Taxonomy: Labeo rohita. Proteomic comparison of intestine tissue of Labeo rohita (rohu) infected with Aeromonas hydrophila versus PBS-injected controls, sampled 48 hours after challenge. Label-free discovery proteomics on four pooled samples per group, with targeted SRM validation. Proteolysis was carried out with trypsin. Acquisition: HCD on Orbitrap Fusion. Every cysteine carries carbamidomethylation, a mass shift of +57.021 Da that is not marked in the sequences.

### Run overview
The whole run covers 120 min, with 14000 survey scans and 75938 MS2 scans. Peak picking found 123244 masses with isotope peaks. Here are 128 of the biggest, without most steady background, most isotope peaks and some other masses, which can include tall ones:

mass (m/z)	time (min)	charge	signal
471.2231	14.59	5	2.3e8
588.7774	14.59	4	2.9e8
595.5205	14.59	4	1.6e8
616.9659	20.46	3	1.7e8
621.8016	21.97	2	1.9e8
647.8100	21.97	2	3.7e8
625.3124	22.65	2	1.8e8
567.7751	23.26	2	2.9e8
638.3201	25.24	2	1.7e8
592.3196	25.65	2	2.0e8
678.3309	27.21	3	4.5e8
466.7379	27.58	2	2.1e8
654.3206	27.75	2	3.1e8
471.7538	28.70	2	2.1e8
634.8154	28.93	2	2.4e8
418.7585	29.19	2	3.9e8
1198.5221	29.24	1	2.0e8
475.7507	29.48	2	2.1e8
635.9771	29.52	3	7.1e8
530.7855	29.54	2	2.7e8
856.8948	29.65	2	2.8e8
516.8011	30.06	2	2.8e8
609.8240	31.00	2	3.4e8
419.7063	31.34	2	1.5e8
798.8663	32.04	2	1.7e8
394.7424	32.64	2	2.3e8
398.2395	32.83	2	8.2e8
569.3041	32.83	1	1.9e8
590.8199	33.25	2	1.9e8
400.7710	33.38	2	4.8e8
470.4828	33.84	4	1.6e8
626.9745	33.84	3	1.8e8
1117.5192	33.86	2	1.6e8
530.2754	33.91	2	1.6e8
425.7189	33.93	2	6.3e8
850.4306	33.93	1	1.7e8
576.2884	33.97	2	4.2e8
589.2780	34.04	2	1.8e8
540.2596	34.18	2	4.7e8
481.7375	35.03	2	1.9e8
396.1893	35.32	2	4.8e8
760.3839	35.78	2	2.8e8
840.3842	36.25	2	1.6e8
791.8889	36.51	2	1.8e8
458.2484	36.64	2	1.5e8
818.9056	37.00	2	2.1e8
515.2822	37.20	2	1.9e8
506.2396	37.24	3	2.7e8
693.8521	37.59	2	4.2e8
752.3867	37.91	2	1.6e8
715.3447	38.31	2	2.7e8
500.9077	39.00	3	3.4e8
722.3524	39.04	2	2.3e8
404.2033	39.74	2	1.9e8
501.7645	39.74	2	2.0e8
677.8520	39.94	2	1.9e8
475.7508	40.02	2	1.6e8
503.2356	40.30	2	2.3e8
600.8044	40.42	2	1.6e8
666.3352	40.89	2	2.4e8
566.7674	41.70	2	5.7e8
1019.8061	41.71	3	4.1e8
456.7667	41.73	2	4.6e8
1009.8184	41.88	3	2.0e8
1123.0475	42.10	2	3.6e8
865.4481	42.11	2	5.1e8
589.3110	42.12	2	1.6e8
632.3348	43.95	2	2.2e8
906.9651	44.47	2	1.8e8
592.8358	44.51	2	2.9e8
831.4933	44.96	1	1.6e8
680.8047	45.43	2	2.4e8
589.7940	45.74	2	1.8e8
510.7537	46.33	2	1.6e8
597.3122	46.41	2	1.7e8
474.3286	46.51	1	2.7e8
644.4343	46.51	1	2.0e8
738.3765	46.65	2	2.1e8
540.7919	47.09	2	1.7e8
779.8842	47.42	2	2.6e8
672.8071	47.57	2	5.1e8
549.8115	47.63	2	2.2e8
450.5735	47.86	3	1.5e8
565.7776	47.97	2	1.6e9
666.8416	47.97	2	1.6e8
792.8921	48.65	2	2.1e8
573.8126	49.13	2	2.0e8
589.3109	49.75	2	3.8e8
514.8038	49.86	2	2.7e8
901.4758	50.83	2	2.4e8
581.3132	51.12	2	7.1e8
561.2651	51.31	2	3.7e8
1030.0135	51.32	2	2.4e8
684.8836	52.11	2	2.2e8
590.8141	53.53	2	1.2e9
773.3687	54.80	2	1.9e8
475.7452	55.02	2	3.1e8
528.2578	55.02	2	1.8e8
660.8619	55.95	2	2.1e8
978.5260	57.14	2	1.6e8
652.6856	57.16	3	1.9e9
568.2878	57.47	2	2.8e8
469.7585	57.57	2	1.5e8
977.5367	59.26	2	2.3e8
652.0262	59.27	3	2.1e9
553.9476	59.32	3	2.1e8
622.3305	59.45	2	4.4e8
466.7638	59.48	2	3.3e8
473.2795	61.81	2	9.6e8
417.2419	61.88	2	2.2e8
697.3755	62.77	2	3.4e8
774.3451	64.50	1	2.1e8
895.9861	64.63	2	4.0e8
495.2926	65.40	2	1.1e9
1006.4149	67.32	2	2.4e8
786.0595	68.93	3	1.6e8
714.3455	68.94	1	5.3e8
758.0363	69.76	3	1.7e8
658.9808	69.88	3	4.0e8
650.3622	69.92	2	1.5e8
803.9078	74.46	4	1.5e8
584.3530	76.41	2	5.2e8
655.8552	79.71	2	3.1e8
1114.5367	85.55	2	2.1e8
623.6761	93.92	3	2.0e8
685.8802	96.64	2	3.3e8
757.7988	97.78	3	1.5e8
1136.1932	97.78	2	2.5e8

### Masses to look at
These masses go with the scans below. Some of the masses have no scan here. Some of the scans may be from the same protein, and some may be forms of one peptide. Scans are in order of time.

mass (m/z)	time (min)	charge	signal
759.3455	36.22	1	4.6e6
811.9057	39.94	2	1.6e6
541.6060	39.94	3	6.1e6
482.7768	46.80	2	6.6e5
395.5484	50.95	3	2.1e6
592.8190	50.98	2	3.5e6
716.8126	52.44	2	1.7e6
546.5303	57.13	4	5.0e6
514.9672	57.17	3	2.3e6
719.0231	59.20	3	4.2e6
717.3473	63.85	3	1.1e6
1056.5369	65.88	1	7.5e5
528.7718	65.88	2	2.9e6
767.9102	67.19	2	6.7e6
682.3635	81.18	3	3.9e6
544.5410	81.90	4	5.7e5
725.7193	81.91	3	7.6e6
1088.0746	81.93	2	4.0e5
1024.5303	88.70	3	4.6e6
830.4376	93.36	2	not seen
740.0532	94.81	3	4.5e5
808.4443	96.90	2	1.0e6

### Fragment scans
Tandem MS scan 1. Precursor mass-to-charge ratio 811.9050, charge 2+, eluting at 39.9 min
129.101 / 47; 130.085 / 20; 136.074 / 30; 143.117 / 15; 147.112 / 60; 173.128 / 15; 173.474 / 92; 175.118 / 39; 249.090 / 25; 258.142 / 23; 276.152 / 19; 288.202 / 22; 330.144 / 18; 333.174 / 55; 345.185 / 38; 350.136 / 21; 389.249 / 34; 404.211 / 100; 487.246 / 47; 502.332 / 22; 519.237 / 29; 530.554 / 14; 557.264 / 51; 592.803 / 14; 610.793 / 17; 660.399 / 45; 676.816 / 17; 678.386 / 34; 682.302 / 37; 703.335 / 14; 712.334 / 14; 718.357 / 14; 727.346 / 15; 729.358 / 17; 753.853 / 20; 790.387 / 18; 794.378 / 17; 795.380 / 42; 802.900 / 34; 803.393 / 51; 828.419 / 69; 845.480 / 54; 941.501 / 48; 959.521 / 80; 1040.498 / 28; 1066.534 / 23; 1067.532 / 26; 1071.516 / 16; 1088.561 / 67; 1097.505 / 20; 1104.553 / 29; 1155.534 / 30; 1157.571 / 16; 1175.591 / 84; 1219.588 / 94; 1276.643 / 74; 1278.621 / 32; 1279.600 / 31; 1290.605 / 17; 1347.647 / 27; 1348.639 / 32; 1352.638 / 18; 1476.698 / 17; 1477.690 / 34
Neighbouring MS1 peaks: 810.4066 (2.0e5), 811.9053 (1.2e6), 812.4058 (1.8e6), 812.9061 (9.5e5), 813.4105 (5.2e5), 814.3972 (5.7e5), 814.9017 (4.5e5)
Identified fragments:
  129.101 y1-H2O
  130.085 y1-NH3
  136.074 immonium Y
  147.112 y1
  258.142 y2-H2O
  276.152 y2
  333.174 y3
  345.185 b3
  404.211 y4
  519.237 y5
  557.264 b5
  682.302 y6
  729.358 b7
  795.380 y7
  802.900 p-H2O^2
  803.393 p-NH3^2
  828.419 b8
  941.501 b9
  1066.534 y10
  1067.532 y10 13C
  1104.553 b10
  1219.588 b11
  1278.621 y12
  1347.647 b13
  1348.639 b13 13C
  1476.698 b14
Top candidate: TSRPDTAVIYDAGEK, probability 99%
Protein: Leucine-rich repeat-containing protein 23 (ROHU_022979, A0A498MUR7)

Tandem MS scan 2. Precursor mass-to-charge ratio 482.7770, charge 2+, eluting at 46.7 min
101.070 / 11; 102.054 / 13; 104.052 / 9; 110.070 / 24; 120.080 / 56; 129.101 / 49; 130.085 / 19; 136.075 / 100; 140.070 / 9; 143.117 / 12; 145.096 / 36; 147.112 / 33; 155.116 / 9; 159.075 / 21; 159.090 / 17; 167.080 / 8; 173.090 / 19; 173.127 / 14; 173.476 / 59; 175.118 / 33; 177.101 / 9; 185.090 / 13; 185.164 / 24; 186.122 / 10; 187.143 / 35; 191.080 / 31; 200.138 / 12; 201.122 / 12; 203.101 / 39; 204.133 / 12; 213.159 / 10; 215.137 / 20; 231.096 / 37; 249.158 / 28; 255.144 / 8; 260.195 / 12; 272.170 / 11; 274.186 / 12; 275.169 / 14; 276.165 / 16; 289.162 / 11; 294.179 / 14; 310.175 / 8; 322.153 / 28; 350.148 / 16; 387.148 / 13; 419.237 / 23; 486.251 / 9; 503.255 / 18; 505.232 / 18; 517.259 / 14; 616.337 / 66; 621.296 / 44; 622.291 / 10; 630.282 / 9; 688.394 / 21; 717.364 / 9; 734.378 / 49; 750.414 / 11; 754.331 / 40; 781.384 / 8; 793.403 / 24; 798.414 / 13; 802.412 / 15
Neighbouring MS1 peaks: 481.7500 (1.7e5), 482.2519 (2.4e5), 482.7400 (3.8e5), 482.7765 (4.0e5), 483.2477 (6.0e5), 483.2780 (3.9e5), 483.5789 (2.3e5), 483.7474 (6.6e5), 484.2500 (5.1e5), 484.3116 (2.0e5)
Identified fragments:
  129.101 y1-H2O
  130.085 y1-NH3
  136.075 immonium Y
  147.112 y1
  186.122 y2-H2O
  204.133 y2
  249.158 a2
  275.169 y3
  688.394 y7
Top candidate: YLNSVLAGK, probability 65%
Protein: Equilibrative nucleoside transporter 1-like isoform X1 (ROHU_011761, A0A498LRE7), if the peptide is right

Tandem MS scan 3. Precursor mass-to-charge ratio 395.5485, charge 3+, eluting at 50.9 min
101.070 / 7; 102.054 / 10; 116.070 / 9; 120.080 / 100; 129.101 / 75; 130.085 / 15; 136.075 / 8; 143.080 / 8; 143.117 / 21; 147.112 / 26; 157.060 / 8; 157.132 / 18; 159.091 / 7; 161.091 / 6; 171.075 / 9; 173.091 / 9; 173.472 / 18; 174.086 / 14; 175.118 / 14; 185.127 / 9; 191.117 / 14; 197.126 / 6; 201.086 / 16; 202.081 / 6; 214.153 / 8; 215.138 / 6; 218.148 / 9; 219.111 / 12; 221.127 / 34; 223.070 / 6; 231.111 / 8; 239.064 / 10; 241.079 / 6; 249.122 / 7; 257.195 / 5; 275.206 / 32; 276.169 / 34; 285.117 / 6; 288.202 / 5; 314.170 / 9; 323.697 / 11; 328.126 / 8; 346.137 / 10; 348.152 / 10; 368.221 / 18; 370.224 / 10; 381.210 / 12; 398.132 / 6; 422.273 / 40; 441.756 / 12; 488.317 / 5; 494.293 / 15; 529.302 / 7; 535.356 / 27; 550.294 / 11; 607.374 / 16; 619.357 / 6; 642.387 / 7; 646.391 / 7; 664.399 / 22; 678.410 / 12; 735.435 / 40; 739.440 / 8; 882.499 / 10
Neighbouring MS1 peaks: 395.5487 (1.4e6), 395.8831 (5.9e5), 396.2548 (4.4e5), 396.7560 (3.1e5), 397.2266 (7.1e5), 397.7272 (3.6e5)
Identified fragments:
  102.054 immonium E
  120.080 immonium F
  129.101 y1-H2O
  130.085 y1-NH3
  147.112 y1
  173.091 int. AE-CO
  174.086 a2
  191.117 int. FA-CO
  201.086 int. AE
  202.081 b2
  219.111 int. FA
  221.127 int. TF-CO
  231.111 int. TF-H2O
  249.122 int. TF
  257.195 y2-H2O
  275.206 y2
  276.169 int. FK
  285.117 b3-H2O
  314.170 int. AEI
  323.697 y5-H2O^2
  348.152 int. FAE
  368.221 y6^2
  422.273 y3
  441.756 y7^2
  535.356 y4
  646.391 y5-H2O
  664.399 y5
  735.435 y6
  882.499 y7
Top candidate: NSTFAEIFKK, probability 99%
Protein: Leucine-rich repeat-containing protein 23 (ROHU_022979, A0A498MUR7)

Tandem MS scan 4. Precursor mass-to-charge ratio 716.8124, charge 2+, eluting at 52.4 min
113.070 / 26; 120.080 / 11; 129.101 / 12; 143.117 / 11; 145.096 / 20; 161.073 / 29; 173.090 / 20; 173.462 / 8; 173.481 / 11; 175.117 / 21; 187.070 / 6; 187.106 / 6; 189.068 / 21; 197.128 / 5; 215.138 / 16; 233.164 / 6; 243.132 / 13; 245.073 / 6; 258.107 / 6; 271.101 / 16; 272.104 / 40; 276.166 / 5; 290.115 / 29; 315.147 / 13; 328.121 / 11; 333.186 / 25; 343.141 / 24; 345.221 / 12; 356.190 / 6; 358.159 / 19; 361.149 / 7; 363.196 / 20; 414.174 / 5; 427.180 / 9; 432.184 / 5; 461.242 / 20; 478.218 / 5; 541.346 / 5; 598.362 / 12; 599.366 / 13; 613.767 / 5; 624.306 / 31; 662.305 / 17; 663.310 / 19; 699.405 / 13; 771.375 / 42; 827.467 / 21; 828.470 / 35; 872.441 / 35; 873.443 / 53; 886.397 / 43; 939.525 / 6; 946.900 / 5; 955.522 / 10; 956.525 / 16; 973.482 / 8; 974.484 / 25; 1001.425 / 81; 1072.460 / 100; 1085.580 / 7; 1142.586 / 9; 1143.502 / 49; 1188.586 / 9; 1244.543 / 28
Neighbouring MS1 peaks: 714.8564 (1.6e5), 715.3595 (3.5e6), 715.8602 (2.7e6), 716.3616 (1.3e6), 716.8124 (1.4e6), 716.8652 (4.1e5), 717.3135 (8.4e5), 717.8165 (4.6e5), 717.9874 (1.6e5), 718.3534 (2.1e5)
Identified fragments:
  120.080 immonium F
  145.096 int. TA-CO
  161.073 a2
  173.090 int. TA
  175.117 y1
  187.070 int. AD
  189.068 b2
  258.107 int. AAD
  272.104 b3-H2O
  276.166 y2
  290.115 b3
  333.186 y3
  343.141 b4-H2O
  361.149 b4
  414.174 b5-H2O
  432.184 b5
  461.242 y4
  613.767 y11-H2O^2
  624.306 y5
  771.375 y6
  886.397 y7
  1001.425 y8
  1072.460 y9
  1143.502 y10
  1244.543 y11
Top candidate: GMTAADDFYQGTR, probability 99%
Protein: Dihydropyrimidinase-related protein 2 (ROHU_007441, A0A498MSN4)
Looks chimeric with: IEDVTPIPSDSTR [z=2] - b2 243.132, b3 358.159, y3 363.196, y4 478.218, y6 662.305, y8 872.441, y9 973.482

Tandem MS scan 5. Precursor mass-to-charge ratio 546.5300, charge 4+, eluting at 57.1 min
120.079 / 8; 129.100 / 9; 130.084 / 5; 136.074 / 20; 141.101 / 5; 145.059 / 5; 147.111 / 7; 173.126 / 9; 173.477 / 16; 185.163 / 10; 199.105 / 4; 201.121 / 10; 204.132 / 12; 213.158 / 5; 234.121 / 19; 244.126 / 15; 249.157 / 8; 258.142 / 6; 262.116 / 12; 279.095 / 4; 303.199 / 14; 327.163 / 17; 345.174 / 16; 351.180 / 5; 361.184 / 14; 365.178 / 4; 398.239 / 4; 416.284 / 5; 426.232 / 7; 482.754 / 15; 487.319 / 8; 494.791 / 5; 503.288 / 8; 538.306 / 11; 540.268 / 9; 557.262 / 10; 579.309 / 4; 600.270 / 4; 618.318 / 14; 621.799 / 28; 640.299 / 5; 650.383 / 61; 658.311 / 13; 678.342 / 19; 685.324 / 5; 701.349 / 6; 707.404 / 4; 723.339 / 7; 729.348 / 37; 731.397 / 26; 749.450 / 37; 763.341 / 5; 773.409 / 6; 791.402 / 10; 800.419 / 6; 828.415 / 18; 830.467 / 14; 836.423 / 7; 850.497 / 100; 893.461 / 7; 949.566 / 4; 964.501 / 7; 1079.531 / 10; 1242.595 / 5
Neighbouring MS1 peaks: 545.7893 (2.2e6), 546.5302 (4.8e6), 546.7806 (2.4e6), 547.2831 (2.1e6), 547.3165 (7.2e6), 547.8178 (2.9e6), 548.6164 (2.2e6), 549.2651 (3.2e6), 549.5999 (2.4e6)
Against scan 1, the neutral mass is about 560.30 Da heavier. Shared peaks include scan 1's b5, b7, b8 and y1. Shifted by that mass: that scan's y3 to 893.461 (y8 here), y4 to 964.501 (y9 here), y5 to 1079.531 (y10 here), y6 to 1242.595 (y11 here).
Identified fragments:
  120.079 immonium F
  129.100 y1-H2O
  130.084 y1-NH3
  136.074 immonium Y
  147.111 y1
  204.132 y2
  303.199 y3
  365.178 b7^2
  482.754 y9^2
  540.268 y10^2
  557.262 b5
  579.309 y5
  621.799 y11^2
  640.299 b6-H2O
  658.311 b6
  678.342 y12^2
  701.349 a7
  707.404 y6
  729.348 b7
  800.419 a8
  828.415 b8
  893.461 y8
  964.501 y9
  1079.531 y10
  1242.595 y11
Top candidate: TSRPDTAVIYDAGEKFEVGK, probability 99%
Protein: Leucine-rich repeat-containing protein 23 (ROHU_022979, A0A498MUR7)
Looks chimeric with: SGVTVYALGVK [z=2] - b2 145.059, b3 244.126, b4 345.174, y4 416.284, y5 487.319, y6 650.383, y7 749.450, y8 850.497, y9 949.566

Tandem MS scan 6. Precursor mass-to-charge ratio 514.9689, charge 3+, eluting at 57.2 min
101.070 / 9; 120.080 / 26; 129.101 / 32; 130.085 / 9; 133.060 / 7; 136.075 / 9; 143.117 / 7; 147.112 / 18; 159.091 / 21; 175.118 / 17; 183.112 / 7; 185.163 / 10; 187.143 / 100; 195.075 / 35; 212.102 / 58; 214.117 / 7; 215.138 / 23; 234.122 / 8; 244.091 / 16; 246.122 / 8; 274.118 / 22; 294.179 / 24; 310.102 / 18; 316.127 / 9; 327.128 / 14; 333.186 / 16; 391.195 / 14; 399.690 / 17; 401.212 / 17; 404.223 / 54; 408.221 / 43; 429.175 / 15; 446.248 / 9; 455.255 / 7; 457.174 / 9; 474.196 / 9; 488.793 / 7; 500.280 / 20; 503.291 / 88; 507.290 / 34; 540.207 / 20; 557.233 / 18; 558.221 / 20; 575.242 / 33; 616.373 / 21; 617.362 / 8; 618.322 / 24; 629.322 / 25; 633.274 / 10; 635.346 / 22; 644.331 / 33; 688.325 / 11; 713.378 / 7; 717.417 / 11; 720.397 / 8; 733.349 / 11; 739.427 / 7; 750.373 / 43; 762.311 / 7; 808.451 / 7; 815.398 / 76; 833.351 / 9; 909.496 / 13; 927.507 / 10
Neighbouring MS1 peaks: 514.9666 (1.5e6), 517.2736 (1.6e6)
Identified fragments:
  175.118 y1
  187.143 a2
  215.138 b2
  333.186 y3
  404.223 y4
  455.255 b9-H2O^2
  503.291 y5
  616.373 y6
  717.417 y7
  739.427 b7
  808.451 b8-H2O
  909.496 b9-H2O
  927.507 b9
Top candidate: TIKPLDASTIVASAR, probability 99%
Protein: Leucine-rich repeat-containing protein 23 (ROHU_022979, A0A498MUR7)

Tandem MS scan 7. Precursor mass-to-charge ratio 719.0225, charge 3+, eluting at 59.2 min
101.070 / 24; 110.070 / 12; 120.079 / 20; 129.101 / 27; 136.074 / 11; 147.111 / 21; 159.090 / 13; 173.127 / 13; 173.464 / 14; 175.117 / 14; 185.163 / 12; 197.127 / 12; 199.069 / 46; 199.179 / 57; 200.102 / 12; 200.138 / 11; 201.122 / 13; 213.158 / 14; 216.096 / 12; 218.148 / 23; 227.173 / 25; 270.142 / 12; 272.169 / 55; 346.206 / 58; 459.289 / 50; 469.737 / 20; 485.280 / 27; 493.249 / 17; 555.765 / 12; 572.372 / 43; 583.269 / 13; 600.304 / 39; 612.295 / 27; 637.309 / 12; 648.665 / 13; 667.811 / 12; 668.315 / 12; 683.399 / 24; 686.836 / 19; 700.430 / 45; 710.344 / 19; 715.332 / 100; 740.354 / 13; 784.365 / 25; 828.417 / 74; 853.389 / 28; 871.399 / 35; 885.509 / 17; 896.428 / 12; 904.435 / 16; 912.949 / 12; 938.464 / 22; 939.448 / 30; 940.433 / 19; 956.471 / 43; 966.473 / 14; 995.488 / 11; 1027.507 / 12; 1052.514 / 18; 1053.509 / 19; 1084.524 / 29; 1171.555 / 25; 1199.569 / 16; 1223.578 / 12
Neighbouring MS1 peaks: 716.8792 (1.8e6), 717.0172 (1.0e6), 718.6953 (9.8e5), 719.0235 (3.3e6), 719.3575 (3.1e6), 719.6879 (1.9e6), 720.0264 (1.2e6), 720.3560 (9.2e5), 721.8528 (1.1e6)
Identified fragments:
  101.070 immonium Q
  110.070 immonium H
  120.079 immonium F
  173.127 int. SL-CO
  175.117 y1
  197.127 int. VP
  200.102 int. AQ
  200.138 a2
  201.122 int. SL
  216.096 int. QS
  272.169 y2
  469.737 y8-H2O^2
  485.280 y4
  493.249 b4
  555.765 b11-H2O^2
  600.304 y5
  715.332 y6
  784.365 b7
  828.417 y7
  853.389 b8-H2O
  871.399 b8
  938.464 y8-H2O
  939.448 y8-NH3
  956.471 y8
  966.473 b9-H2O
  1027.507 y9
  1053.509 b10-H2O
  1084.524 y10
  1171.555 y11
  1199.569 b12
Top candidate: NLHQSGFSLSGAQIDDNVPR, probability 99%
Protein: Dihydropyrimidinase-related protein 2 (ROHU_007441, A0A498MSN4)

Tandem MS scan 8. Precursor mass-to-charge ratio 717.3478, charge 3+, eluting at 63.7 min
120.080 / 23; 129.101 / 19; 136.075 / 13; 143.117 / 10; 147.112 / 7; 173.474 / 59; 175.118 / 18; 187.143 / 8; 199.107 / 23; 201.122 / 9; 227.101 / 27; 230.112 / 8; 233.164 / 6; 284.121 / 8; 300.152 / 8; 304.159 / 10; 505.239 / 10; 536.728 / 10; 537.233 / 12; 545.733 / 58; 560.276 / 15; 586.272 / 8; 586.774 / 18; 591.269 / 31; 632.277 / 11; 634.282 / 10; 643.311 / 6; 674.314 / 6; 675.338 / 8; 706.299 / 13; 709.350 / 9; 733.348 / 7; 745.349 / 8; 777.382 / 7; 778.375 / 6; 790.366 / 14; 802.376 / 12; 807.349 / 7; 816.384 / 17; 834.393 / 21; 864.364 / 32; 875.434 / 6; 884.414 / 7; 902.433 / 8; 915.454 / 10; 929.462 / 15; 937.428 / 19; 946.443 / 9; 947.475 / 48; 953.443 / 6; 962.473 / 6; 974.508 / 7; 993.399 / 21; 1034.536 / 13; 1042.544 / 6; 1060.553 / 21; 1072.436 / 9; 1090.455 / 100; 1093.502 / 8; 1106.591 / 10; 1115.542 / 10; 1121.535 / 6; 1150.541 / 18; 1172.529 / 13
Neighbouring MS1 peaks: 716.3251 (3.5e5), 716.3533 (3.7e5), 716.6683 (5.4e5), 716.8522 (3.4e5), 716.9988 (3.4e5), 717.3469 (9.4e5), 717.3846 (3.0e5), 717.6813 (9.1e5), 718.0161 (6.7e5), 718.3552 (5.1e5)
Identified fragments:
  120.080 immonium F
  143.117 a2
  175.118 y1
  199.107 int. PE-CO
  227.101 int. PE
  284.121 int. PEG
  304.159 y2
  536.728 y10-H2O^2
  537.233 y10-H2O^2 13C
  545.733 y10^2
  586.272 b6
  591.269 y5
  706.299 y6
  733.348 b7
  807.349 y7
  816.384 b8-H2O
  834.393 b8
  864.364 y8
  929.462 b9-H2O
  947.475 b9
  953.443 y17-NH3^2
  993.399 y9
  1042.544 b10-H2O
  1060.553 b10
  1072.436 y10-H2O
  1090.455 y10
Top candidate: AVGKDDFTLIPEGTN[Deamidated]GTEER, probability 99%
Protein: Dihydropyrimidinase-related protein 2 (ROHU_007441, A0A498MSN4)

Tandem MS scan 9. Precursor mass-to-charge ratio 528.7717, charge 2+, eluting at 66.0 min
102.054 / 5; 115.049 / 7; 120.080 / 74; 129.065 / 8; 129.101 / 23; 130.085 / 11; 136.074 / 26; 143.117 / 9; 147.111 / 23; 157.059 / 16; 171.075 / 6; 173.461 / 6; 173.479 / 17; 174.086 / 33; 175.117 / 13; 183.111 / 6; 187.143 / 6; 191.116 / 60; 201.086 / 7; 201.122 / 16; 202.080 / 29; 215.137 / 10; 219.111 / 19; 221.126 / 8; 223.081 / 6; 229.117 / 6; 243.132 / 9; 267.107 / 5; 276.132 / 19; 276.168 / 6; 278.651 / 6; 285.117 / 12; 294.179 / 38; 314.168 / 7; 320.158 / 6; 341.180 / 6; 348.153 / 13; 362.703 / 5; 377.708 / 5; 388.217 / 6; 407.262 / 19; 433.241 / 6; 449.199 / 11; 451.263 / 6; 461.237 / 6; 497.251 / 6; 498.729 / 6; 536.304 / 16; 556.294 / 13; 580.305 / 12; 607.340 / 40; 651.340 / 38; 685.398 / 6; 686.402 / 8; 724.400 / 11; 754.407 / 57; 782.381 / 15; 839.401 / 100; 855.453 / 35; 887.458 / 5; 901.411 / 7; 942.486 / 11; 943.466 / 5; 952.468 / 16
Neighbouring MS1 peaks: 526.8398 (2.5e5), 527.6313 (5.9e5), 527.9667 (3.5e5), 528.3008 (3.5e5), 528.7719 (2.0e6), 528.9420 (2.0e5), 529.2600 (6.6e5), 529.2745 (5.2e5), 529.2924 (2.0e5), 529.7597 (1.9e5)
Relative to scan 3, this peptide measures about 128.09 Da lighter. Recurring here: that scan's b2 and y1. Moved by the same mass: scan 3's y3 to 294.179 (y2 here), y4 to 407.262 (y3 here), y5 to 536.304 (y4 here), y6 to 607.340 (y5 here), y7 to 754.407 (y6 here).
Identified fragments:
  102.054 immonium E
  120.080 immonium F
  129.101 y1-H2O
  130.085 y1-NH3
  147.111 y1
  174.086 a2
  202.080 b2
  276.168 y2-H2O
  285.117 b3-H2O
  294.179 y2
  314.168 int. AEI
  320.158 int. TFA
  348.153 int. FAE
  377.708 y6^2
  407.262 y3
  449.199 int. TFAE
  461.237 int. FAEI
  536.304 y4
  607.340 y5
  754.407 y6
  855.453 y7
  942.486 y8
Top candidate: NSTFAEIFK, probability 99%
Protein: Leucine-rich repeat-containing protein 23 (ROHU_022979, A0A498MUR7)
Looks chimeric with: AFGMAEYLR [z=2] - y1 175.117, b2 219.111, b3 276.132, y3 451.263, y4 580.305, y5 651.340, y6 782.381, y7 839.401

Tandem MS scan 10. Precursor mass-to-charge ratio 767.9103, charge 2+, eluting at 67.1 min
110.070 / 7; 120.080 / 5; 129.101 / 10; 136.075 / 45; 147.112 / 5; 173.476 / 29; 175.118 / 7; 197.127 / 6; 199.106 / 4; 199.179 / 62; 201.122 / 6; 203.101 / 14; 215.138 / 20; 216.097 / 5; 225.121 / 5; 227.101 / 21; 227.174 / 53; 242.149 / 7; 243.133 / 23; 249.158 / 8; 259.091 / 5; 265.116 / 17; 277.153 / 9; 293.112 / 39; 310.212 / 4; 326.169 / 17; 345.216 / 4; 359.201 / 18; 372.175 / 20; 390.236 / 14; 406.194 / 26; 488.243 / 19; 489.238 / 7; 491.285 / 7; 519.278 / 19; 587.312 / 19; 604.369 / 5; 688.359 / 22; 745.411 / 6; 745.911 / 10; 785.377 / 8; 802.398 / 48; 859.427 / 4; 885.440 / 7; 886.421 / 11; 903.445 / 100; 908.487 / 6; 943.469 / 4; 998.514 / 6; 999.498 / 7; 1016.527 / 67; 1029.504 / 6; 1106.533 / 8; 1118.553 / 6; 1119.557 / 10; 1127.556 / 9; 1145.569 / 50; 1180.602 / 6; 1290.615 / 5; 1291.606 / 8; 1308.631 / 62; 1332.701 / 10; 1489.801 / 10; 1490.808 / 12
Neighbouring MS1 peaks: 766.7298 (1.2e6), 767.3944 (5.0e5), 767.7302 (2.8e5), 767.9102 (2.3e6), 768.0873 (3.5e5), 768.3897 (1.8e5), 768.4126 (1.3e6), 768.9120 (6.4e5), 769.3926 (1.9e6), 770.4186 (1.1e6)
Identified fragments:
  136.075 immonium Y
  197.127 int. LT-H2O
  199.179 a2
  201.122 int. TV
  203.101 y2
  215.138 int. LT
  216.097 int. TN
  225.121 int. EL-H2O
  227.174 b2
  243.133 int. EL
  249.158 int. LY-CO
  265.116 int. YE-CO
  277.153 int. LY
  293.112 int. YE
  359.201 y3
  390.236 b3
  406.194 int. LYE
  488.243 y4
  491.285 a4
  519.278 b4
  587.312 y5
  688.359 y6
  785.377 y7-NH3
  802.398 y7
  885.440 y8-H2O
  886.421 y8-NH3
  903.445 y8
  998.514 y9-H2O
  999.498 y9-NH3
  1016.527 y9
  1127.556 y10-H2O
  1145.569 y10
  1290.615 y11-H2O
  1291.606 y11-NH3
  1308.631 y11
  1332.701 b11
Top candidate: LLYELTNTVERPS, probability 99%
Protein: Equilibrative nucleoside transporter 1-like isoform X1 (ROHU_011761, A0A498LRE7)

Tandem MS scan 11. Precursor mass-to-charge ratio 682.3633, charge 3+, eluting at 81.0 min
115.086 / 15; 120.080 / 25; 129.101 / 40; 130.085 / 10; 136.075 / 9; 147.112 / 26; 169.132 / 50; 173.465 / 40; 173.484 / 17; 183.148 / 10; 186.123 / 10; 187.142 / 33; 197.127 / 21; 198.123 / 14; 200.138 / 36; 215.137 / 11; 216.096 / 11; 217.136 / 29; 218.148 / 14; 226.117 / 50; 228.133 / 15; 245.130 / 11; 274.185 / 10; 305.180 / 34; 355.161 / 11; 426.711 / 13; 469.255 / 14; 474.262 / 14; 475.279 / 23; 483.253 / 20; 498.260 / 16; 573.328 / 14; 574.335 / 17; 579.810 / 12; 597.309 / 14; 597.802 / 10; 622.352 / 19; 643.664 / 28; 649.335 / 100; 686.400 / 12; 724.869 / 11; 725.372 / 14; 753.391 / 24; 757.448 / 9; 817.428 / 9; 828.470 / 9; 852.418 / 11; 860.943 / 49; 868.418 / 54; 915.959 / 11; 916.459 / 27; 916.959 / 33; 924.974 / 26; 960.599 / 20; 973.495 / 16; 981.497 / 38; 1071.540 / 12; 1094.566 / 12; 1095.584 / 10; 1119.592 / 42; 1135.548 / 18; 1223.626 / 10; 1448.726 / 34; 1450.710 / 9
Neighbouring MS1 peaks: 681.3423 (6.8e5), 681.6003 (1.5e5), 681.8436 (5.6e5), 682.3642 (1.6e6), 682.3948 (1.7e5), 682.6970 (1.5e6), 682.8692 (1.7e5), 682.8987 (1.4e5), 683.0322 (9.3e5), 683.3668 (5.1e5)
Identified fragments:
  120.080 immonium F
  129.101 y1-H2O
  130.085 y1-NH3
  147.112 y1
  169.132 a2
  197.127 b2
  200.138 y2-H2O
  218.148 y2
  305.180 y3
  355.161 int. PQE
  475.279 y5
  483.253 int. KPQE
  498.260 int. PQSGK
  622.352 y6
  649.335 y18^3
  724.869 y13^2
  725.372 y13^2 13C
  753.391 y7
  817.428 y15^2
  860.943 y16^2
  868.418 y8
  915.959 y17-H2O^2
  916.459 y17-NH3^2
  916.959 y17-NH3^2 13C
  924.974 y17^2
  973.495 y18^2
  981.497 y9
  1223.626 y11
  1448.726 y13
Top candidate: VPQSGKPQELLDMFGISAK, probability 99%
Protein: Leucine-rich repeat-containing protein 23 (ROHU_022979, A0A498MUR7)

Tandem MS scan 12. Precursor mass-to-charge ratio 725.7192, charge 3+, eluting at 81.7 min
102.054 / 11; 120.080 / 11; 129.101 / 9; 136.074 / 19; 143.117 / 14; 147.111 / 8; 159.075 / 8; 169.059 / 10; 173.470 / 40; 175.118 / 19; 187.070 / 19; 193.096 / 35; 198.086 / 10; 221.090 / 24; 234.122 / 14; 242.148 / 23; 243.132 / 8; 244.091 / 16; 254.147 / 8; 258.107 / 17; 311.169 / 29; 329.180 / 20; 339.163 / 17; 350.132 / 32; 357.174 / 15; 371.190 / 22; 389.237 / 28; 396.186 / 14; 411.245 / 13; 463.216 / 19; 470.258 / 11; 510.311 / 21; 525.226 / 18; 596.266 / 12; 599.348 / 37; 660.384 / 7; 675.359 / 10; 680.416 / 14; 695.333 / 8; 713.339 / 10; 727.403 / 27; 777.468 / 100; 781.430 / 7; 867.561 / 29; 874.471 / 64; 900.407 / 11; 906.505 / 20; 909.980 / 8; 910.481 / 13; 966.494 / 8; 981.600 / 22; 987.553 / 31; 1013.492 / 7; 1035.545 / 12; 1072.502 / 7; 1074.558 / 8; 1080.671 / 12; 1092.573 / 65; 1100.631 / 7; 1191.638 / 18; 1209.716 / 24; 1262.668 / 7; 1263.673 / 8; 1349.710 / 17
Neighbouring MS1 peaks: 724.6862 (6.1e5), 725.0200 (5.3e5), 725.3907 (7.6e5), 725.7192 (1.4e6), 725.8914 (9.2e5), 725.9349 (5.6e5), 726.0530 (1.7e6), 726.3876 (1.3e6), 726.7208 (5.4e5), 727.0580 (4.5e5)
Identified fragments:
  102.054 a1
  159.075 a2
  169.059 b2-H2O
  175.118 y1
  187.070 b2
  244.091 b3
  258.107 int. GEA
  329.180 a4
  339.163 b4-H2O
  357.174 b4
  371.190 int. LGEA
  389.237 y7^2
  396.186 b5-H2O
  411.245 y3
  510.311 y4
  525.226 b6-H2O
  596.266 b7-H2O
  675.359 y13^2
  680.416 y6
  695.333 b8-H2O
  713.339 b8
  777.468 y7
  781.430 y15^2
  906.505 y8
  909.980 y18^2
  910.481 y18^2 13C
  966.494 b11-H2O
  1035.545 y9
  1074.558 y10-H2O
  1092.573 y10
  1191.638 y11
  1262.668 y12
  1263.673 y12 13C
  1349.710 y13
Top candidate: EGGLGEAVLSAVGEEPGIVVHR, probability 99%
Protein: Leucine-rich repeat-containing protein 23 (ROHU_022979, A0A498MUR7)
Looks chimeric with: GYELLFQPEVVR [z=2] - b2 221.090, b3 350.132, b4 463.216, y5 599.348, y6 727.403, y7 874.471, y8 987.553, y9 1100.631

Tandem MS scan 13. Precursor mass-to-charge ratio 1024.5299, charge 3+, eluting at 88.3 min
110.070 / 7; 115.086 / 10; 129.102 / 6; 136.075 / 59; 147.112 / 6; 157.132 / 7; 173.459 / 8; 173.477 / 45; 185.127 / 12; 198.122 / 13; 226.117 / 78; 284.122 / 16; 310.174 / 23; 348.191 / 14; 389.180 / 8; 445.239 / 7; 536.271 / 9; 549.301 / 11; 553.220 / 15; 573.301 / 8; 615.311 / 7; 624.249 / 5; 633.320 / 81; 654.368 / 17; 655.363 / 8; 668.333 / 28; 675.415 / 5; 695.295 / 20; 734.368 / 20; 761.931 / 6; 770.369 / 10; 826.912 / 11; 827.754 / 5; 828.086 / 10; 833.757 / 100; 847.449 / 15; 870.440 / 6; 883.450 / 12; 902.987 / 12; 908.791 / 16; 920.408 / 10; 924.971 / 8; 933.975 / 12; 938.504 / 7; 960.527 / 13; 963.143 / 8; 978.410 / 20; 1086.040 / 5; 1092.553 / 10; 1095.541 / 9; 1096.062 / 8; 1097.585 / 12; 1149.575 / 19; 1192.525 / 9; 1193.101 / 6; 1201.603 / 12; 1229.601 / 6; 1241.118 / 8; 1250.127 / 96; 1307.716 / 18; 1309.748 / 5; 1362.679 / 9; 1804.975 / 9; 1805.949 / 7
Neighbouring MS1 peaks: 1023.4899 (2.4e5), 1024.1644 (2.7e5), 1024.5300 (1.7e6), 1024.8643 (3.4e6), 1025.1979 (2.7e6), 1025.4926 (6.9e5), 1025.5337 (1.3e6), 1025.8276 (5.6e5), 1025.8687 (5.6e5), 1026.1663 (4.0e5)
Identified fragments:
  110.070 immonium H
  129.102 y1-H2O
  136.075 immonium Y
  147.112 y1
  157.132 a2
  185.127 b2
  198.122 int. PQ-CO
  226.117 int. PQ
  284.122 int. PAD
  310.174 y2
  348.191 b3
  389.180 int. YPQ
  445.239 b4
  536.271 y4
  549.301 y9^2
  553.220 int. PPNED
  573.301 b5
  615.311 y5-H2O
  633.320 y5
  654.368 y11^2
  675.415 int. PIHLLT
  734.368 y6
  847.449 y7
  902.987 y16^2
  908.791 y25^3
  938.504 y17^2
  960.527 y8
  963.143 y26^3
  1096.062 y20^2
  1097.585 y9
  1193.101 y22-NH3^2
  1201.603 y22^2
  1241.118 y23-H2O^2
  1250.127 y23^2
  1307.716 y11
  1362.679 y25^2
  1804.975 y16
Top candidate: ALYPQPPNEDAAPADLTPIHLLTPPEYK, probability 99%
Protein: Leucine-rich repeat-containing protein 23 (ROHU_022979, A0A498MUR7)

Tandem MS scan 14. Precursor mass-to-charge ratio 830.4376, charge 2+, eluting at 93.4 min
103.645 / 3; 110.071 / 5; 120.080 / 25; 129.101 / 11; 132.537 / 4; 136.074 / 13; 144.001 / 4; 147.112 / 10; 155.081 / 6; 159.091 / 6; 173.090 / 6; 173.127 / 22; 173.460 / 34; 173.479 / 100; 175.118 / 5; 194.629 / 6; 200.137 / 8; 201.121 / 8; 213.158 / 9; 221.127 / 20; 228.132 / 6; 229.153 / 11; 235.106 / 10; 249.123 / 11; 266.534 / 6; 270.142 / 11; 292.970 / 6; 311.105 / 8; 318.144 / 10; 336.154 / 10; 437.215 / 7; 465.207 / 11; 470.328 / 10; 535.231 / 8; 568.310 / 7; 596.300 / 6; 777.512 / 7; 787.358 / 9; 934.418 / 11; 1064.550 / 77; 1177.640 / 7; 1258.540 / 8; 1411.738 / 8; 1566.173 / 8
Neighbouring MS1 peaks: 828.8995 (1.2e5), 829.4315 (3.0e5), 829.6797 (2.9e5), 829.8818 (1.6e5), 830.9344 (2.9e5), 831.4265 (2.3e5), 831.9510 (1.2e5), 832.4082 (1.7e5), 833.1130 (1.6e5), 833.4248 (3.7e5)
Identified fragments:
  120.080 immonium F
  129.101 y1-H2O
  136.074 immonium Y
  147.112 y1
  221.127 a2
  249.123 b2
  318.144 b3-H2O
  336.154 b3
  465.207 b4-H2O
  568.310 a5
  596.300 b5
  1064.550 y9
  1177.640 y10
  1411.738 y12
Top candidate: TFSFLPEYLNSTLK, probability 85%
Protein: Leukocyte elastase inhibitor (ROHU_020622, A0A498N7L7)

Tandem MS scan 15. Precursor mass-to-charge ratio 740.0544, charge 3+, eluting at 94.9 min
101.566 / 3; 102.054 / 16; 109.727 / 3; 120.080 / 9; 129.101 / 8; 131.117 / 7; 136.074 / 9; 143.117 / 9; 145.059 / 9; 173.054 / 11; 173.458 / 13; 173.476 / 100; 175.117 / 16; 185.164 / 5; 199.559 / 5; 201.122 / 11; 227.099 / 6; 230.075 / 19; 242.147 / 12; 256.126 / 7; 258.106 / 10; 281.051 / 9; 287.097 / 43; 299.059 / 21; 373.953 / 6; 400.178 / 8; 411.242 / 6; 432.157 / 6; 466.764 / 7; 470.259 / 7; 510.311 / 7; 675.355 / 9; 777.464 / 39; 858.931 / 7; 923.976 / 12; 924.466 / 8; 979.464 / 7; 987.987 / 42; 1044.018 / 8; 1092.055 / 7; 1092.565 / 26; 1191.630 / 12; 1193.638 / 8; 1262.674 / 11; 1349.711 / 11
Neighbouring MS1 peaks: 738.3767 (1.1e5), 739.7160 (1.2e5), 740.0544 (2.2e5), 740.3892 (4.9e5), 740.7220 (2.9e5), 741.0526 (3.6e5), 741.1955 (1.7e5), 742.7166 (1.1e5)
Compared with scan 12, the neutral mass is about 43.01 Da heavier. Shared peaks include that scan's y3, y4, y7, y10, y11, y12, y13 and y13^2. Moved by the same mass: that scan's b2 to 230.075, b3 to 287.097, b4 to 400.178.
Identified fragments:
  102.054 immonium E
  145.059 a1
  173.054 b1
  175.117 y1
  230.075 b2
  258.106 int. GEA
  287.097 b3
  400.178 b4
  411.242 y3
  510.311 y4
  675.355 y13^2
  777.464 y7
  1092.565 y10
  1191.630 y11
  1262.674 y12
  1349.711 y13
Top candidate: [Carbamyl]-EGGLGEAVLSAVGEEPGIVVHR, probability 90%
Protein: Leucine-rich repeat-containing protein 23 (ROHU_022979, A0A498MUR7)

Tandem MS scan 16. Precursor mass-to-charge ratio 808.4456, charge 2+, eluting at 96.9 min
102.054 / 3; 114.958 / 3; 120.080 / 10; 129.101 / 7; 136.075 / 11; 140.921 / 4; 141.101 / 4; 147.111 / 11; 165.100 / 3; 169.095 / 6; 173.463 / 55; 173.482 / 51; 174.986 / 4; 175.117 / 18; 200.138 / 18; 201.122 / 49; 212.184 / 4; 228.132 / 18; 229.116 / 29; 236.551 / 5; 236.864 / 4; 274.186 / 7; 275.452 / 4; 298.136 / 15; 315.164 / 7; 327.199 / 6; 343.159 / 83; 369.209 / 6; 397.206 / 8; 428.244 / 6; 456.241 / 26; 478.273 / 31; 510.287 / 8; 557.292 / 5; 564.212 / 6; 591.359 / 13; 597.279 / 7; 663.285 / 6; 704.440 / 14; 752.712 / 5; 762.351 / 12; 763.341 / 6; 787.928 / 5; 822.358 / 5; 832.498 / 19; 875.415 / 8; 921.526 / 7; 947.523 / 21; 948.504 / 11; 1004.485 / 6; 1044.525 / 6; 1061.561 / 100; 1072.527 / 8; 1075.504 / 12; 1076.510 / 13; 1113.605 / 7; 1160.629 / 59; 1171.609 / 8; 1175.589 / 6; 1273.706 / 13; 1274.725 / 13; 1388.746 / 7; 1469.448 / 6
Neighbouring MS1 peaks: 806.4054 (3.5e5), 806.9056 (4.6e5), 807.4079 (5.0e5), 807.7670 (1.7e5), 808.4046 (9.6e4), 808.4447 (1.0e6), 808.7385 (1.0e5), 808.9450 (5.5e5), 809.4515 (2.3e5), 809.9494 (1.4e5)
Identified fragments:
  120.080 immonium F
  175.117 y1
  200.138 int. LN-CO
  201.122 a2
  228.132 int. LN
  229.116 b2
  274.186 y2
  315.164 a3
  327.199 int. NLV
  343.159 b3
  428.244 a4
  456.241 b4
  478.273 y4
  591.359 y5
  704.440 y6
  832.498 y7
  947.523 y8
  1061.561 y9
  1160.629 y10
  1273.706 y11
Top candidate: DLNLVNDQLLGFVR, probability 99%
Protein: Sister chromatid cohesion PDS5-like protein (ROHU_021479, A0A498N1E0)

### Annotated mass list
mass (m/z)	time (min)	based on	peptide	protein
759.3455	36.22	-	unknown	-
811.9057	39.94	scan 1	TSRPDTAVIYDAGEK	Leucine-rich repeat-containing protein 23 (A0A498MUR7)
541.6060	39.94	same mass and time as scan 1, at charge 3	TSRPDTAVIYDAGEK	Leucine-rich repeat-containing protein 23 (A0A498MUR7)
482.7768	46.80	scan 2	YLNSVLAGK (uncertain)	Equilibrative nucleoside transporter 1-like isoform X1 (A0A498LRE7), if the peptide is right
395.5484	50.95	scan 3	NSTFAEIFKK	Leucine-rich repeat-containing protein 23 (A0A498MUR7)
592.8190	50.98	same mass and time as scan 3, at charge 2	NSTFAEIFKK	Leucine-rich repeat-containing protein 23 (A0A498MUR7)
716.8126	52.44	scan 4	GMTAADDFYQGTR	Dihydropyrimidinase-related protein 2 (A0A498MSN4)
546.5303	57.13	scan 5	TSRPDTAVIYDAGEKFEVGK	Leucine-rich repeat-containing protein 23 (A0A498MUR7)
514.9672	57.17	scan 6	TIKPLDASTIVASAR	Leucine-rich repeat-containing protein 23 (A0A498MUR7)
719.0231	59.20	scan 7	NLHQSGFSLSGAQIDDNVPR	Dihydropyrimidinase-related protein 2 (A0A498MSN4)
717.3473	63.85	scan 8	AVGKDDFTLIPEGTN[Deamidated]GTEER	Dihydropyrimidinase-related protein 2 (A0A498MSN4)
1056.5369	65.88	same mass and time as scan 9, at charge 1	NSTFAEIFK	Leucine-rich repeat-containing protein 23 (A0A498MUR7)
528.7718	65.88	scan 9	NSTFAEIFK	Leucine-rich repeat-containing protein 23 (A0A498MUR7)
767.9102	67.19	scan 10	LLYELTNTVERPS	Equilibrative nucleoside transporter 1-like isoform X1 (A0A498LRE7)
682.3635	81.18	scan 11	VPQSGKPQELLDMFGISAK	Leucine-rich repeat-containing protein 23 (A0A498MUR7)
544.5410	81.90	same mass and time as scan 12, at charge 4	EGGLGEAVLSAVGEEPGIVVHR	Leucine-rich repeat-containing protein 23 (A0A498MUR7)
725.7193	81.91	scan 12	EGGLGEAVLSAVGEEPGIVVHR	Leucine-rich repeat-containing protein 23 (A0A498MUR7)
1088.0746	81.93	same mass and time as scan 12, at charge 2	EGGLGEAVLSAVGEEPGIVVHR	Leucine-rich repeat-containing protein 23 (A0A498MUR7)
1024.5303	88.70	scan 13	ALYPQPPNEDAAPADLTPIHLLTPPEYK	Leucine-rich repeat-containing protein 23 (A0A498MUR7)
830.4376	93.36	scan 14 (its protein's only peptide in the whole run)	TFSFLPEYLNSTLK	Leukocyte elastase inhibitor (A0A498N7L7) (rests on one peptide)
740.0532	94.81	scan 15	[Carbamyl]-EGGLGEAVLSAVGEEPGIVVHR	Leucine-rich repeat-containing protein 23 (A0A498MUR7)
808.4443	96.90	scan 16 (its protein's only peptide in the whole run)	DLNLVNDQLLGFVR	Sister chromatid cohesion PDS5-like protein (A0A498N1E0) (rests on one peptide)

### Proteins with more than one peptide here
- Scans 1, 3, 5, 6, 9, 11, 12, 13 and 15: 8 peptides of Leucine-rich repeat-containing protein 23 (ROHU_022979, A0A498MUR7). These scans cover residues 544-571, 605-614, 733-752, 797-811, 826-847 and 853-871 of its 883 residues.
- Scans 4, 7 and 8: 3 peptides of Dihydropyrimidinase-related protein 2 (ROHU_007441, A0A498MSN4). These scans cover residues 153-165, 413-432 and 604-623 of its 643 residues.